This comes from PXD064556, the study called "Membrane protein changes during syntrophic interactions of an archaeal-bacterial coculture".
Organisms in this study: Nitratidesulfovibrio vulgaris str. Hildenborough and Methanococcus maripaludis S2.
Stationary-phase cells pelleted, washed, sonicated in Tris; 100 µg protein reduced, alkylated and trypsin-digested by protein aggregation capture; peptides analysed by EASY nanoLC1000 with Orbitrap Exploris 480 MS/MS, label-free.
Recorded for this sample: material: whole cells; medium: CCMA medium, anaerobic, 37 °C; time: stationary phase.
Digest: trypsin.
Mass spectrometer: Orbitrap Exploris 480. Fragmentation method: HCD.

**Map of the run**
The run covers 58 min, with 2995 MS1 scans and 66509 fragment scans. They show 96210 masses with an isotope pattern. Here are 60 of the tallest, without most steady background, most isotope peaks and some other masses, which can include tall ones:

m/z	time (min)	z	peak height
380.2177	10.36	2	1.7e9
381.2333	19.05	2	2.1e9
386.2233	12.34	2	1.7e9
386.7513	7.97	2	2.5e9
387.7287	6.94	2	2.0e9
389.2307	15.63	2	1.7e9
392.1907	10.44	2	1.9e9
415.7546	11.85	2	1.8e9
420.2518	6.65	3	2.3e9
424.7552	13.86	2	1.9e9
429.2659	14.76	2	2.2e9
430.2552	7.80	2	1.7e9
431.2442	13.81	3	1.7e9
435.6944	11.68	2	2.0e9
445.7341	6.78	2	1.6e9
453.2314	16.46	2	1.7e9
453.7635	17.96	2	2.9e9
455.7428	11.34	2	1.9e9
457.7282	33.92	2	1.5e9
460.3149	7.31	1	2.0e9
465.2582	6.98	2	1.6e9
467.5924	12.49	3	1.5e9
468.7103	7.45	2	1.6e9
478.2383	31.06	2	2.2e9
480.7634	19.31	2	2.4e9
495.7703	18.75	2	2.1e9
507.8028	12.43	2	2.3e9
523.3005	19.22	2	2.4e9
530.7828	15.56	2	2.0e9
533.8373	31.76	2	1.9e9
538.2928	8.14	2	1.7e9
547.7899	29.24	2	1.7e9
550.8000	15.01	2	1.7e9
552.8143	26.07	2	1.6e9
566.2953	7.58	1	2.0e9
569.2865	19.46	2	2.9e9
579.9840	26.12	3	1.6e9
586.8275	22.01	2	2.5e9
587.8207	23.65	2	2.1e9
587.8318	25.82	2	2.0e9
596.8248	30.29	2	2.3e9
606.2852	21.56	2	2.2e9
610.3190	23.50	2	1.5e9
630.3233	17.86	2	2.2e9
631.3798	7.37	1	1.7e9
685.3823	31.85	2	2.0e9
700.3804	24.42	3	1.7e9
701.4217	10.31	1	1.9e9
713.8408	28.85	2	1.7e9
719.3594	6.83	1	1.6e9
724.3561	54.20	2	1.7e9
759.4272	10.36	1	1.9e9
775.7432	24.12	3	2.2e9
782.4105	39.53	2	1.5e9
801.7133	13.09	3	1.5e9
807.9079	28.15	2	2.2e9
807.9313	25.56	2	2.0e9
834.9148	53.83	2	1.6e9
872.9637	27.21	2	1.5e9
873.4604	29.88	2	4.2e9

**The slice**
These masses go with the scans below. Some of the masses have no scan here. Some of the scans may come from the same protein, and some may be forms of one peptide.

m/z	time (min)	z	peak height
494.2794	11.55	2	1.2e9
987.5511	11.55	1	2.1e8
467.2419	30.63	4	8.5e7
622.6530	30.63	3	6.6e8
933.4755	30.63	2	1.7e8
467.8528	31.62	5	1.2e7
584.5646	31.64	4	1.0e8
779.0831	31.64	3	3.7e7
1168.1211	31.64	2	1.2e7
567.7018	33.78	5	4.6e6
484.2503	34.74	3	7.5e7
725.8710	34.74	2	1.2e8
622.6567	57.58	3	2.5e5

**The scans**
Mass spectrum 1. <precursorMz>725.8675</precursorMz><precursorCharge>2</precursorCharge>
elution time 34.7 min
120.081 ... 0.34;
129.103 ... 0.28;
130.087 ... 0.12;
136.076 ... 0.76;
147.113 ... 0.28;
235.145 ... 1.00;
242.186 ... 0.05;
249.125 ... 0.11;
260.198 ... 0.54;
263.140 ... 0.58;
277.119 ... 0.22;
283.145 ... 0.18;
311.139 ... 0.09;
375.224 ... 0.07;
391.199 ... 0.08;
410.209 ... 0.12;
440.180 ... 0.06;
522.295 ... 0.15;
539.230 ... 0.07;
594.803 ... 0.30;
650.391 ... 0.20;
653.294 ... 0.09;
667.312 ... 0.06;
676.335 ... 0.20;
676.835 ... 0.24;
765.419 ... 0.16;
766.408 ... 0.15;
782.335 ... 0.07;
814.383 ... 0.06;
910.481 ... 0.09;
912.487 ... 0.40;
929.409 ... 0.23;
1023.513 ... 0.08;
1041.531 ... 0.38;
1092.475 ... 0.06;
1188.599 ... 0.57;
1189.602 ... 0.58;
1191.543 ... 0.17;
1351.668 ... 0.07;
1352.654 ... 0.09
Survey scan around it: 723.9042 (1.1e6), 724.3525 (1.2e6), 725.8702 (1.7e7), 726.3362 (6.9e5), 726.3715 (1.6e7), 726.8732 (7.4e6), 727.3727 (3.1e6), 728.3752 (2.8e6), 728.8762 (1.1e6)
Marked peaks: 120.081 is imm. F, 129.103 is y1-H2O, 130.087 is y1-NH3, 136.076 is imm. Y, 147.113 is y1, 235.145 is a2, 242.186 is y2-H2O, 249.125 is int. FE-CO, 260.198 is y2, 263.140 is b2, 277.119 is int. FE, 283.145 is int. YF-CO, 311.139 is int. YF, 375.224 is y3, 391.199 is int. FDK, 410.209 is b3, 522.295 is y4, 594.803 is y9 2+, 650.391 is y5, 676.335 is y10 2+, 676.835 is y10 2+ M+1, 765.419 is y6, 912.487 is y7, 1023.513 is y8-H2O, 1041.531 is y8, 1188.599 is y9, 1189.602 is y9 M+1, 1191.543 is b9, 1351.668 is y10
Candidate: VYFEFDKFDLK - 99%
Source protein: Peptidoglycan-associated lipoprotein (pal, Q726K3, Nitratidesulfovibrio vulgaris)

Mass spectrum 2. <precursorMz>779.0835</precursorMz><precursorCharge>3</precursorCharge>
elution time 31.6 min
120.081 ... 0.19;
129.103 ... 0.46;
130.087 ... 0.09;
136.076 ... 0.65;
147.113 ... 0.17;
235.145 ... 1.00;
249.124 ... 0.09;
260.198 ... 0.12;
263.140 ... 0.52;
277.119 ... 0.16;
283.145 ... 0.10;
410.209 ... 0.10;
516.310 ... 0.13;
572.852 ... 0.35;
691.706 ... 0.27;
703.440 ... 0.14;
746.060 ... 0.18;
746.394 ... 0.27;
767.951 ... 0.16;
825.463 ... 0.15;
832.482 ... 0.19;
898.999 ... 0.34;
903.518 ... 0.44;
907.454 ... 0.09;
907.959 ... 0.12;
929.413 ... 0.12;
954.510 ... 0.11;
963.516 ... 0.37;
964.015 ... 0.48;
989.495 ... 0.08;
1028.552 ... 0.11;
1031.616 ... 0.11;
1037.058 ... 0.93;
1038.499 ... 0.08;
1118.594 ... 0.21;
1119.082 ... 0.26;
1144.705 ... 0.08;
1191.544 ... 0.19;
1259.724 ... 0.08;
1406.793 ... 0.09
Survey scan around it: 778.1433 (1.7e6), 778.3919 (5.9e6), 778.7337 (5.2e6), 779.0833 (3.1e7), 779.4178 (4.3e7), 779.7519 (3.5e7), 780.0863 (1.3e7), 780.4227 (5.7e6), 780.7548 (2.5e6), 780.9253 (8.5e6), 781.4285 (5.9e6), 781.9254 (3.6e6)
Against scan 1, the neutral mass is about 884.51 Da heavier. Recurring here: that scan's b2, b3, b9, y1 and y2. Shifted by that mass, divided by the ion's charge: scan 1's y3 to 1259.724 (y11 here), y4 to 1406.793 (y12 here), y9 2+ to 1037.058 (y17 2+ here), y10 2+ to 1118.594 (y18 2+ here).
Marked peaks: 120.081 is imm. F, 129.103 is y1-H2O, 130.087 is y1-NH3, 136.076 is imm. Y, 147.113 is y1, 235.145 is a2, 249.124 is int. FE-CO, 260.198 is y2, 263.140 is b2, 277.119 is int. FE, 410.209 is b3, 516.310 is y9 2+, 572.852 is y10 2+, 691.706 is y17 3+, 703.440 is y6, 746.060 is y18 3+, 746.394 is y18 3+ M+1, 767.951 is y13 2+, 825.463 is y14 2+, 832.482 is y7, 898.999 is y15 2+, 903.518 is y8, 954.510 is y16-H2O 2+, 963.516 is y16 2+, 964.015 is y16 2+ M+1, 1031.616 is y9, 1037.058 is y17 2+, 1118.594 is y18 2+, 1144.705 is y10, 1191.544 is b9, 1259.724 is y11, 1406.793 is y12
Candidate: VYFEFDKFDLKAESKEVLK - 99%
Source protein: Peptidoglycan-associated lipoprotein (pal, Q726K3, Nitratidesulfovibrio vulgaris)

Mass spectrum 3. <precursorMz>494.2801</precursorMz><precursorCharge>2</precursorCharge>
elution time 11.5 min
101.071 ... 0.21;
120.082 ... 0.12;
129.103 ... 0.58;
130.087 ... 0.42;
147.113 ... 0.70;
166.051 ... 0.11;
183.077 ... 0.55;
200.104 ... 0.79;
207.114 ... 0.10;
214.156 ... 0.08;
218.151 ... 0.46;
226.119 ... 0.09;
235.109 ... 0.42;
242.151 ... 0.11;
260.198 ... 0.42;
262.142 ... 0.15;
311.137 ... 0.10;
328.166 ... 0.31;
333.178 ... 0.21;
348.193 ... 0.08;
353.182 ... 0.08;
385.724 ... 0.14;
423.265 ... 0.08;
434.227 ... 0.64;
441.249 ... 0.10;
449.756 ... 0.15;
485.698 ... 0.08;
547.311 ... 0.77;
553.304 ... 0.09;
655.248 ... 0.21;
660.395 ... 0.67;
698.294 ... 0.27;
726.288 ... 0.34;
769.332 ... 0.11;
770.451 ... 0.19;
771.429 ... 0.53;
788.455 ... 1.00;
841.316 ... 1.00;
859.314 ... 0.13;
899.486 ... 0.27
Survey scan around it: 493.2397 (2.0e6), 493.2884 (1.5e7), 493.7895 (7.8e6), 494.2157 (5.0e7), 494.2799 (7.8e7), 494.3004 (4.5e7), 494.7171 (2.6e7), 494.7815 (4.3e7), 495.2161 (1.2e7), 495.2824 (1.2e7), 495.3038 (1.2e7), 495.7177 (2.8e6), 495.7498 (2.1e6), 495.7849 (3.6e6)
Marked peaks: 101.071 is imm. Q, 129.103 is y1-H2O, 130.087 is y1-NH3, 147.113 is y1, 183.077 is b2-NH3, 200.104 is b2, 214.156 is int. QI-CO, 218.151 is y2, 242.151 is int. QI, 311.137 is b3-NH3, 328.166 is b3, 333.178 is y3, 385.724 is y7-H2O 2+, 434.227 is y4, 441.249 is b4, 449.756 is y8-H2O 2+, 547.311 is y5, 660.395 is y6, 770.451 is y7-H2O, 771.429 is y7-NH3, 788.455 is y7, 899.486 is y8-NH3
Candidate: AQQIITDAK - 99%
Source protein: Peptidoglycan-associated lipoprotein (pal, Q726K3, Nitratidesulfovibrio vulgaris)

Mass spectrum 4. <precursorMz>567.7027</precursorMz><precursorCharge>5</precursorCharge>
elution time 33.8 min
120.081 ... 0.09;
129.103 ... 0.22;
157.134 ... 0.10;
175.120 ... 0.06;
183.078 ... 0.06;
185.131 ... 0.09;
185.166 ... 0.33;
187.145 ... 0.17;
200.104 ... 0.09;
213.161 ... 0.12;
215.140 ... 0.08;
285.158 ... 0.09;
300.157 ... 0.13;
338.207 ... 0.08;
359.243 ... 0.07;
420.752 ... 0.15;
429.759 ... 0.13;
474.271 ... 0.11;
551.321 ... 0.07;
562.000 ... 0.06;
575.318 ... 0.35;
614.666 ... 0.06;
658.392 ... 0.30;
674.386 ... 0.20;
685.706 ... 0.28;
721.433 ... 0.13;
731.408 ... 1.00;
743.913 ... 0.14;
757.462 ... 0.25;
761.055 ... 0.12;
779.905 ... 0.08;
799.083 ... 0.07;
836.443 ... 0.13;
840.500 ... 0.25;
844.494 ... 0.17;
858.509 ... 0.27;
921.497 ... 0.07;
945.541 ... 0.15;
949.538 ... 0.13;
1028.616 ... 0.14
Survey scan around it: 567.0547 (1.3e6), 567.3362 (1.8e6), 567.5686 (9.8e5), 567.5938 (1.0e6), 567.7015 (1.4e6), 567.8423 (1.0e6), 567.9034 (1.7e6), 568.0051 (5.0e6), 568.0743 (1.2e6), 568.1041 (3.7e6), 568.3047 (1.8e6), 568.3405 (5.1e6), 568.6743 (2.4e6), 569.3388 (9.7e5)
Marked peaks: 120.081 is imm. F, 129.103 is y1-H2O, 183.078 is b2-NH3, 200.104 is b2, 338.207 is y6 2+, 761.055 is y19 3+, 836.443 is y21 3+
Candidate: AQQIITDAKVYFEFDKFDLKAESK - 60%
Source protein: Peptidoglycan-associated lipoprotein (pal, Q726K3, Nitratidesulfovibrio vulgaris), if the peptide is right
Probable co-eluting peptide: SRTLSLVTLGVTDLAR, charge 3, m/z 568.01; its peaks: 175.120 is y1, 359.243 is y3, 474.271 is y4, 575.318 is y5, 658.392 is b6, 674.386 is y6, 731.408 is y7, 757.462 is b7, 844.494 is y8, 858.509 is b8, 945.541 is y9, 1028.616 is b10

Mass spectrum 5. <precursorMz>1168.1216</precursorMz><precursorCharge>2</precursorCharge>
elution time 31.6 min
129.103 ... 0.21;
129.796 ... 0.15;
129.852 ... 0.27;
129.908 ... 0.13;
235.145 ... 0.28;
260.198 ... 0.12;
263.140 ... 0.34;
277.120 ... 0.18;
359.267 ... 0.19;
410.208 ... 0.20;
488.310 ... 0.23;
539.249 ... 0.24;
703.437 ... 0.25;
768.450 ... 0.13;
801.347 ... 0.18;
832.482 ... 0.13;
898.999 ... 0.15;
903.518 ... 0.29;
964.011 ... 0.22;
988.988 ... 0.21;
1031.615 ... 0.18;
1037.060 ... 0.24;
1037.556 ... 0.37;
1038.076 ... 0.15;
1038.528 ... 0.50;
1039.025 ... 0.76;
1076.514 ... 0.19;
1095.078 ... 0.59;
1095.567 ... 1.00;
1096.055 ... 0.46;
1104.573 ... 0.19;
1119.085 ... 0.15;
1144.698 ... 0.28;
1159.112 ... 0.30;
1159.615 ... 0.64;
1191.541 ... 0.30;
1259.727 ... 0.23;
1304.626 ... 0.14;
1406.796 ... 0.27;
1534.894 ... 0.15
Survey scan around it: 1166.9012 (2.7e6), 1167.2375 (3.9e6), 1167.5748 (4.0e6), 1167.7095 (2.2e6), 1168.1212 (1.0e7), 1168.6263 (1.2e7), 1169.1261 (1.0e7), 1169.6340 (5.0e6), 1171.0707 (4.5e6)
The same neutral mass as scan 2, in a different charge state and at about the same time. Recurring here: scan 2's y7, y8, y9, y10, y11, y12, y15 2+ and y17 2+.
Marked peaks: 129.103 is y1-H2O, 235.145 is a2, 260.198 is y2, 263.140 is b2, 277.120 is int. FE, 359.267 is y3, 410.208 is b3, 488.310 is y4, 539.249 is b4, 703.437 is y6, 801.347 is b6, 832.482 is y7, 898.999 is y15 2+, 903.518 is y8, 988.988 is b16 2+, 1031.615 is y9, 1037.060 is y17 2+, 1037.556 is y17 2+ M+1, 1038.528 is b17 2+, 1039.025 is b17 2+ M+1, 1076.514 is b8, 1144.698 is y10, 1159.112 is precursor-H2O 2+, 1159.615 is precursor-NH3 2+, 1191.541 is b9, 1259.727 is y11, 1304.626 is b10, 1406.796 is y12, 1534.894 is y13
Candidate: VYFEFDKFDLKAESKEVLK - 99%
Source protein: Peptidoglycan-associated lipoprotein (pal, Q726K3, Nitratidesulfovibrio vulgaris)

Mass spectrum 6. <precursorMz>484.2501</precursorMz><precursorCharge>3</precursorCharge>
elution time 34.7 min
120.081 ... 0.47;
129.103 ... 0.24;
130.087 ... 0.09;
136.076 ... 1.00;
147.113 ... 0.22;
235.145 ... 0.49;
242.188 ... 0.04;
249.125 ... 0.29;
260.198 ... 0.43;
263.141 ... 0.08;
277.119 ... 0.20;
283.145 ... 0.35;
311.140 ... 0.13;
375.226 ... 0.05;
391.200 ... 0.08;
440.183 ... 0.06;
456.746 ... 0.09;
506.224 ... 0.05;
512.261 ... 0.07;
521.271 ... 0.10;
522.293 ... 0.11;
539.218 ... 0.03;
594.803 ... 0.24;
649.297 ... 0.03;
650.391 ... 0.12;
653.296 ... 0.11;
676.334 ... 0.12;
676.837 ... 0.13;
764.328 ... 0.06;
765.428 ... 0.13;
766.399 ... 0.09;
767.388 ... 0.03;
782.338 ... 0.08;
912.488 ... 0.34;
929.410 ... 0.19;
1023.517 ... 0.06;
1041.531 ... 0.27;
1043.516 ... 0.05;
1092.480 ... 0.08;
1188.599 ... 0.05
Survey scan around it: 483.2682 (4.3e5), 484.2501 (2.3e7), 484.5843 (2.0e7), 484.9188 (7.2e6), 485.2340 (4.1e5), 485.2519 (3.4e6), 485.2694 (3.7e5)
Same neutral mass as scan 1, in a different charge state and at about the same time. Shared peaks include scan 1's y3, y4, y5, y7, y8, y9, y9 2+ and y10 2+.
Marked peaks: 120.081 is imm. F, 129.103 is y1-H2O, 130.087 is y1-NH3, 136.076 is imm. Y, 147.113 is y1, 235.145 is a2, 242.188 is y2-H2O, 249.125 is int. FE-CO, 260.198 is y2, 263.141 is b2, 277.119 is int. FE, 283.145 is int. YF-CO, 311.140 is int. YF, 375.226 is y3, 391.200 is int. FDK, 440.183 is int. YFE, 456.746 is y7 2+, 506.224 is int. DKFD, 512.261 is y8-H2O 2+, 521.271 is y8 2+, 522.293 is y4, 539.218 is int. FEFD, 594.803 is y9 2+, 650.391 is y5, 676.334 is y10 2+, 676.837 is y10 2+ M+1, 912.488 is y7, 1023.517 is y8-H2O, 1041.531 is y8, 1188.599 is y9
Candidate: VYFEFDKFDLK - 99%
Source protein: Peptidoglycan-associated lipoprotein (pal, Q726K3, Nitratidesulfovibrio vulgaris)

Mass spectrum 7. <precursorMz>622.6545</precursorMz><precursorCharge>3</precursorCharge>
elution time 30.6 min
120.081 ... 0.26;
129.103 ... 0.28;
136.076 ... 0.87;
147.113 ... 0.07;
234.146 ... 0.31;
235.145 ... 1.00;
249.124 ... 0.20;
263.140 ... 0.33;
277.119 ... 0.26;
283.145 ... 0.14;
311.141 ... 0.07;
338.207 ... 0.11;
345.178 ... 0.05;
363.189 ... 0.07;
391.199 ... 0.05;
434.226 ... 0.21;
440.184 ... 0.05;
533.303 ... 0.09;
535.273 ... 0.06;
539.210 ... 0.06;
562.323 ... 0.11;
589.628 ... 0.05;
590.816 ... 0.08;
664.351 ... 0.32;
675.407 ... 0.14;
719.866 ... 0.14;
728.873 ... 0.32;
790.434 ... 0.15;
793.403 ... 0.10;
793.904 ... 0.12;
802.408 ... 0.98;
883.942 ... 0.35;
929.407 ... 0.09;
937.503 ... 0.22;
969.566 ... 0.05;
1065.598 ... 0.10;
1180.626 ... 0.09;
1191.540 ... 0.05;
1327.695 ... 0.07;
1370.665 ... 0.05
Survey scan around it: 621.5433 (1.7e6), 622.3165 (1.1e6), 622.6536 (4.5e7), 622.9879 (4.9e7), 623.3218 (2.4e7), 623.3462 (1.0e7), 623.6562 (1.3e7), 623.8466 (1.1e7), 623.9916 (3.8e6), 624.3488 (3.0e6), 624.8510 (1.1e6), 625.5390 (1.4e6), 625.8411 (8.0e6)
Compared with scan 6, this peptide measures about 415.21 Da heavier. The peaks in common include that scan's b2 and y1. Moved by the same mass: scan 6's y2 to 675.407 (y6 here), y3 to 790.434 (y7 here), y4 to 937.503 (y8 here), y5 to 1065.598 (y9 here), y7 to 1327.695 (y11 here).
Marked peaks: 120.081 is imm. F, 129.103 is y1-H2O, 136.076 is imm. Y, 147.113 is y1, 234.146 is y2, 235.145 is a2, 249.124 is int. FE-CO, 263.140 is b2, 277.119 is int. FE, 283.145 is int. YF-CO, 311.141 is int. YF, 338.207 is y6 2+, 345.178 is y3-H2O, 363.189 is y3, 391.199 is int. FDK, 434.226 is y4, 440.184 is int. YFE, 533.303 is y9 2+, 535.273 is y13 3+, 562.323 is y5, 589.628 is y14 3+, 590.816 is y10 2+, 664.351 is y11 2+, 675.407 is y6, 719.866 is y12-H2O 2+, 728.873 is y12 2+, 790.434 is y7, 793.403 is y13-H2O 2+, 793.904 is y13-H2O 2+ M+1, 802.408 is y13 2+, 883.942 is y14 2+, 937.503 is y8, 1065.598 is y9, 1180.626 is y10, 1191.540 is b9, 1327.695 is y11
Candidate: VYFEFDKFDLKAESK - 99%
Source protein: Peptidoglycan-associated lipoprotein (pal, Q726K3, Nitratidesulfovibrio vulgaris)

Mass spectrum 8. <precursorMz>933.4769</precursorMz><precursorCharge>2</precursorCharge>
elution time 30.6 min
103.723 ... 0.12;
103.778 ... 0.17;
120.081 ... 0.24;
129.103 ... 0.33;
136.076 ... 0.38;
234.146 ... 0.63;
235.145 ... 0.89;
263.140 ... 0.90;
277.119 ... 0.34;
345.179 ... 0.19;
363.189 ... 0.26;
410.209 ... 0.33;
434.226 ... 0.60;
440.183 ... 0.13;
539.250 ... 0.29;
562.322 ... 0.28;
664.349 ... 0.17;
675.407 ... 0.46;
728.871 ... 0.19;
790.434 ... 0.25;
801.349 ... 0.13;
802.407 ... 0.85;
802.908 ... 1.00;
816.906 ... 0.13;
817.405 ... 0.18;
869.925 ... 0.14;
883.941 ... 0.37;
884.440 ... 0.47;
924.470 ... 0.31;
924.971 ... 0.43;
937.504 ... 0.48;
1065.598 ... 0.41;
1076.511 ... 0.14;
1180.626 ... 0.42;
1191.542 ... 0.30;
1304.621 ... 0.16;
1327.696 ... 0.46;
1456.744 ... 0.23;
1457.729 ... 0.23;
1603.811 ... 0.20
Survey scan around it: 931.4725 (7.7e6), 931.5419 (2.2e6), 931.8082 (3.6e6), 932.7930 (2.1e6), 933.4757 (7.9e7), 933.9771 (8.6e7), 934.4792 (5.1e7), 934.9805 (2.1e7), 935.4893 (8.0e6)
Same neutral mass as scan 7, at another charge and at about the same time. The peaks in common include scan 7's y8, y9, y10, y11, y11 2+, y12 2+, y13 2+ and y14 2+.
Marked peaks: 120.081 is imm. F, 129.103 is y1-H2O, 136.076 is imm. Y, 234.146 is y2, 235.145 is a2, 263.140 is b2, 277.119 is int. FE, 345.179 is y3-H2O, 363.189 is y3, 410.209 is b3, 434.226 is y4, 440.183 is int. YFE, 539.250 is b4, 562.322 is y5, 664.349 is y11 2+, 675.407 is y6, 728.871 is y12 2+, 790.434 is y7, 801.349 is b6, 802.407 is y13 2+, 802.908 is y13 2+ M+1, 816.906 is b13 2+, 817.405 is b13 2+ M+1, 883.941 is y14 2+, 884.440 is y14 2+ M+1, 924.470 is precursor-H2O 2+, 924.971 is precursor-H2O 2+ M+1, 937.504 is y8, 1065.598 is y9, 1076.511 is b8, 1180.626 is y10, 1191.542 is b9, 1304.621 is b10, 1327.696 is y11, 1456.744 is y12, 1603.811 is y13
Candidate: VYFEFDKFDLKAESK - 99%
Source protein: Peptidoglycan-associated lipoprotein (pal, Q726K3, Nitratidesulfovibrio vulgaris)

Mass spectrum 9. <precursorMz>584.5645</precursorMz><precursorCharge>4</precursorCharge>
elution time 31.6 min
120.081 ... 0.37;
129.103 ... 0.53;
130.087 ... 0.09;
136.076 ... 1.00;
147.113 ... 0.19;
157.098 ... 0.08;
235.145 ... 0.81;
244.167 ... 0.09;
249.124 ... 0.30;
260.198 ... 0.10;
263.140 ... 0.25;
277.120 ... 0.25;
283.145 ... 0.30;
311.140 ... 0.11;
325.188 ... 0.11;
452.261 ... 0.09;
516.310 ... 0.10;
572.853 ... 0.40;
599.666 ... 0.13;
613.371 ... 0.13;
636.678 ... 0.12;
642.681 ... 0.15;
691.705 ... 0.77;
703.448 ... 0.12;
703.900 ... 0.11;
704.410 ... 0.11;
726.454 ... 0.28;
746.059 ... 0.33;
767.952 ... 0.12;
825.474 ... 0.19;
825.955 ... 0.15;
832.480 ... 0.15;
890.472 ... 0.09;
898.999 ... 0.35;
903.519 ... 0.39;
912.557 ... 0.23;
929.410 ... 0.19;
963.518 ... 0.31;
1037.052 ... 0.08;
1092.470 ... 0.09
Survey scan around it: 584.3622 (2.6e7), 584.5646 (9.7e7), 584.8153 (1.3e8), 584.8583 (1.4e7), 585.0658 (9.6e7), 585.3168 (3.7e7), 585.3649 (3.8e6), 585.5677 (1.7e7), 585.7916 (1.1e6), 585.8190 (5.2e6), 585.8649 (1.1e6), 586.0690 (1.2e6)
The same neutral mass as scan 2, in a different charge state and at about the same time. Recurring here: scan 2's y9 2+, y10 2+, y13 2+, y15 2+, y16 2+, y17 2+, y17 3+ and y18 3+.
Marked peaks: 120.081 is imm. F, 129.103 is y1-H2O, 130.087 is y1-NH3, 136.076 is imm. Y, 147.113 is y1, 235.145 is a2, 249.124 is int. FE-CO, 260.198 is y2, 263.140 is b2, 277.120 is int. FE, 283.145 is int. YF-CO, 311.140 is int. YF, 452.261 is y8 2+, 516.310 is y9 2+, 572.853 is y10 2+, 599.666 is y15 3+, 642.681 is y16 3+, 691.705 is y17 3+, 703.900 is y12 2+, 746.059 is y18 3+, 767.952 is y13 2+, 832.480 is y7, 898.999 is y15 2+, 903.519 is y8, 963.518 is y16 2+, 1037.052 is y17 2+
Candidate: VYFEFDKFDLKAESKEVLK - 99%
Source protein: Peptidoglycan-associated lipoprotein (pal, Q726K3, Nitratidesulfovibrio vulgaris)

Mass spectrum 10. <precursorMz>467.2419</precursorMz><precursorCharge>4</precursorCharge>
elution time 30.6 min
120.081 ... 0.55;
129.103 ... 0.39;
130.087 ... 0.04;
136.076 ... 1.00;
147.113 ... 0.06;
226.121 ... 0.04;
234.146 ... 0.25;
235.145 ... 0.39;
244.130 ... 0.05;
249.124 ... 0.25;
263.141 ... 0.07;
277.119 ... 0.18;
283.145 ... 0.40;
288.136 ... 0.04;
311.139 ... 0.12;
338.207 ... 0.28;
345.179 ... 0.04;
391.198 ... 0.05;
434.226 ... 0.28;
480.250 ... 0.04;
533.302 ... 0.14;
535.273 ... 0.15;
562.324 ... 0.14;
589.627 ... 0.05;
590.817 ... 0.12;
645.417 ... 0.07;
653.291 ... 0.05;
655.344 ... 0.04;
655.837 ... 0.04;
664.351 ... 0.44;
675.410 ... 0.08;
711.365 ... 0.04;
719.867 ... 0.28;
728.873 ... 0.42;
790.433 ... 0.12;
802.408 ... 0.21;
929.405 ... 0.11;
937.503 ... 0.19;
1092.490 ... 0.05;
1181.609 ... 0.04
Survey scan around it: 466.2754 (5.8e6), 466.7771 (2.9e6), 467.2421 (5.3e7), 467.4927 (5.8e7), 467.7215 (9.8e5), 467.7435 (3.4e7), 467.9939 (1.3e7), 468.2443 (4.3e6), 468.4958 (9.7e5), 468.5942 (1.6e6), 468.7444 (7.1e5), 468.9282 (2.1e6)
Same neutral mass as scan 8, at another charge and at about the same time. Recurring here: scan 8's y4, y5, y6, y7, y8, y11 2+, y12 2+ and y13 2+.
Marked peaks: 120.081 is imm. F, 129.103 is y1-H2O, 130.087 is y1-NH3, 136.076 is imm. Y, 147.113 is y1, 234.146 is y2, 235.145 is a2, 244.130 is int. DK, 249.124 is int. FE-CO, 263.141 is b2, 277.119 is int. FE, 283.145 is int. YF-CO, 311.139 is int. YF, 338.207 is y6 2+, 345.179 is y3-H2O, 391.198 is int. FDK, 434.226 is y4, 533.302 is y9 2+, 535.273 is y13 3+, 562.324 is y5, 589.627 is y14 3+, 590.817 is y10 2+, 655.344 is y11-H2O 2+, 655.837 is y11-NH3 2+, 664.351 is y11 2+, 675.410 is y6, 719.867 is y12-H2O 2+, 728.873 is y12 2+, 790.433 is y7, 802.408 is y13 2+, 937.503 is y8
Candidate: VYFEFDKFDLKAESK - 99%
Source protein: Peptidoglycan-associated lipoprotein (pal, Q726K3, Nitratidesulfovibrio vulgaris)

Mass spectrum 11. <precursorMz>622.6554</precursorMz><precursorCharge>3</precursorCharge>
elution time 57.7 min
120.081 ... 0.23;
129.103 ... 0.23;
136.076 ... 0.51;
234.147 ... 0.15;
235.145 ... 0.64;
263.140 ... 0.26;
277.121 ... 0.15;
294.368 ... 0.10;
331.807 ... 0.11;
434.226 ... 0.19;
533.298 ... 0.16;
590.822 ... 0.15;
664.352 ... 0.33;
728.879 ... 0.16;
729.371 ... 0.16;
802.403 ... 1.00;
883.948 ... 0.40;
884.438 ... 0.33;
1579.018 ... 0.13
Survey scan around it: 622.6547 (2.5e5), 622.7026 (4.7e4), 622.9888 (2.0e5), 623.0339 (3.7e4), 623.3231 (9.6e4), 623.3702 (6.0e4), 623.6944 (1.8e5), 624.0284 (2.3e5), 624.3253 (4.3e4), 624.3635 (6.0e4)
Same precursor as scan 7, but 27 min later. Shared peaks include scan 7's y2, y4, y9 2+, y10 2+, y11 2+, y12 2+, y13 2+ and y14 2+.
Marked peaks: 120.081 is imm. F, 129.103 is y1-H2O, 136.076 is imm. Y, 234.147 is y2, 235.145 is a2, 263.140 is b2, 277.121 is int. FE, 434.226 is y4, 533.298 is y9 2+, 590.822 is y10 2+, 664.352 is y11 2+, 728.879 is y12 2+, 802.403 is y13 2+, 883.948 is y14 2+
Candidate: VYFEFDKFDLKAESK - 99%
Source protein: Peptidoglycan-associated lipoprotein (pal, Q726K3, Nitratidesulfovibrio vulgaris)

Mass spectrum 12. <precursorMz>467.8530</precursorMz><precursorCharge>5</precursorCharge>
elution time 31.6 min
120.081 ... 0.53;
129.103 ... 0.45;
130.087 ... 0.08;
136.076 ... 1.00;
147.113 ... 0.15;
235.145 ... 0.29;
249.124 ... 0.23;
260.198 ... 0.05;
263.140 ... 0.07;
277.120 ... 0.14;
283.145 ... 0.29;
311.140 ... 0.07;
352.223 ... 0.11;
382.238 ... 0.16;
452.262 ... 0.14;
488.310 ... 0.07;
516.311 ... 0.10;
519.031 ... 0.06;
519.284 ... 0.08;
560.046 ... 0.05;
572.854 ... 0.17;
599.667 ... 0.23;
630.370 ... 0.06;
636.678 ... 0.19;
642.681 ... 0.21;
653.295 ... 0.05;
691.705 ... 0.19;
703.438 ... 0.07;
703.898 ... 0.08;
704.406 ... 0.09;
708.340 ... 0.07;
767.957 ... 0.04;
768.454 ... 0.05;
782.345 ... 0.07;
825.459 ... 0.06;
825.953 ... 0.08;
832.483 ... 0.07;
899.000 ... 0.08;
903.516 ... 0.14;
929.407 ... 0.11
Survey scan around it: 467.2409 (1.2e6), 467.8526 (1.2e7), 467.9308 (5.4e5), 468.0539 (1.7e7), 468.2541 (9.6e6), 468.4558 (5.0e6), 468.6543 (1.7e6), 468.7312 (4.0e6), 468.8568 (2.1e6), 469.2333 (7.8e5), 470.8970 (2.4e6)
Same neutral mass as scan 5, in a different charge state and at about the same time. Shared peaks include that scan's b2, y2, y4, y6, y7, y8 and y15 2+.
Marked peaks: 120.081 is imm. F, 129.103 is y1-H2O, 130.087 is y1-NH3, 136.076 is imm. Y, 147.113 is y1, 235.145 is a2, 249.124 is int. FE-CO, 260.198 is y2, 263.140 is b2, 277.120 is int. FE, 283.145 is int. YF-CO, 311.140 is int. YF, 352.223 is y6 2+, 382.238 is y10 3+, 452.262 is y8 2+, 488.310 is y4, 516.311 is y9 2+, 572.854 is y10 2+, 599.667 is y15 3+, 630.370 is y11 2+, 642.681 is y16 3+, 691.705 is y17 3+, 703.438 is y6, 703.898 is y12 2+, 825.459 is y14 2+, 832.483 is y7, 899.000 is y15 2+, 903.516 is y8
Candidate: VYFEFDKFDLKAESKEVLK - 99%
Source protein: Peptidoglycan-associated lipoprotein (pal, Q726K3, Nitratidesulfovibrio vulgaris)

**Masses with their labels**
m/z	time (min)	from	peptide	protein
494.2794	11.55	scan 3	AQQIITDAK	pal
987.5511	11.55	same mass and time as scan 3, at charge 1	AQQIITDAK	pal
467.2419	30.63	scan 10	VYFEFDKFDLKAESK	pal
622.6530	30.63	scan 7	VYFEFDKFDLKAESK	pal
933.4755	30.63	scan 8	VYFEFDKFDLKAESK	pal
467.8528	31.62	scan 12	VYFEFDKFDLKAESKEVLK	pal
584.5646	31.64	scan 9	VYFEFDKFDLKAESKEVLK	pal
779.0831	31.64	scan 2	VYFEFDKFDLKAESKEVLK	pal
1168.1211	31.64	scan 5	VYFEFDKFDLKAESKEVLK	pal
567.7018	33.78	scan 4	AQQIITDAKVYFEFDKFDLKAESK (uncertain)	pal, if the peptide is right
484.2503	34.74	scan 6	VYFEFDKFDLK	pal
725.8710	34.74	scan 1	VYFEFDKFDLK	pal
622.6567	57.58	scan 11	VYFEFDKFDLKAESK	pal

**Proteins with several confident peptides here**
- Scans 1, 2, 3, 5, 6, 7, 8, 9, 10, 11 and 12: 4 peptides of Peptidoglycan-associated lipoprotein (pal, Q726K3, Nitratidesulfovibrio vulgaris). These scans cover residues 54-81 of its 167 residues. Scan 4 may belong here too.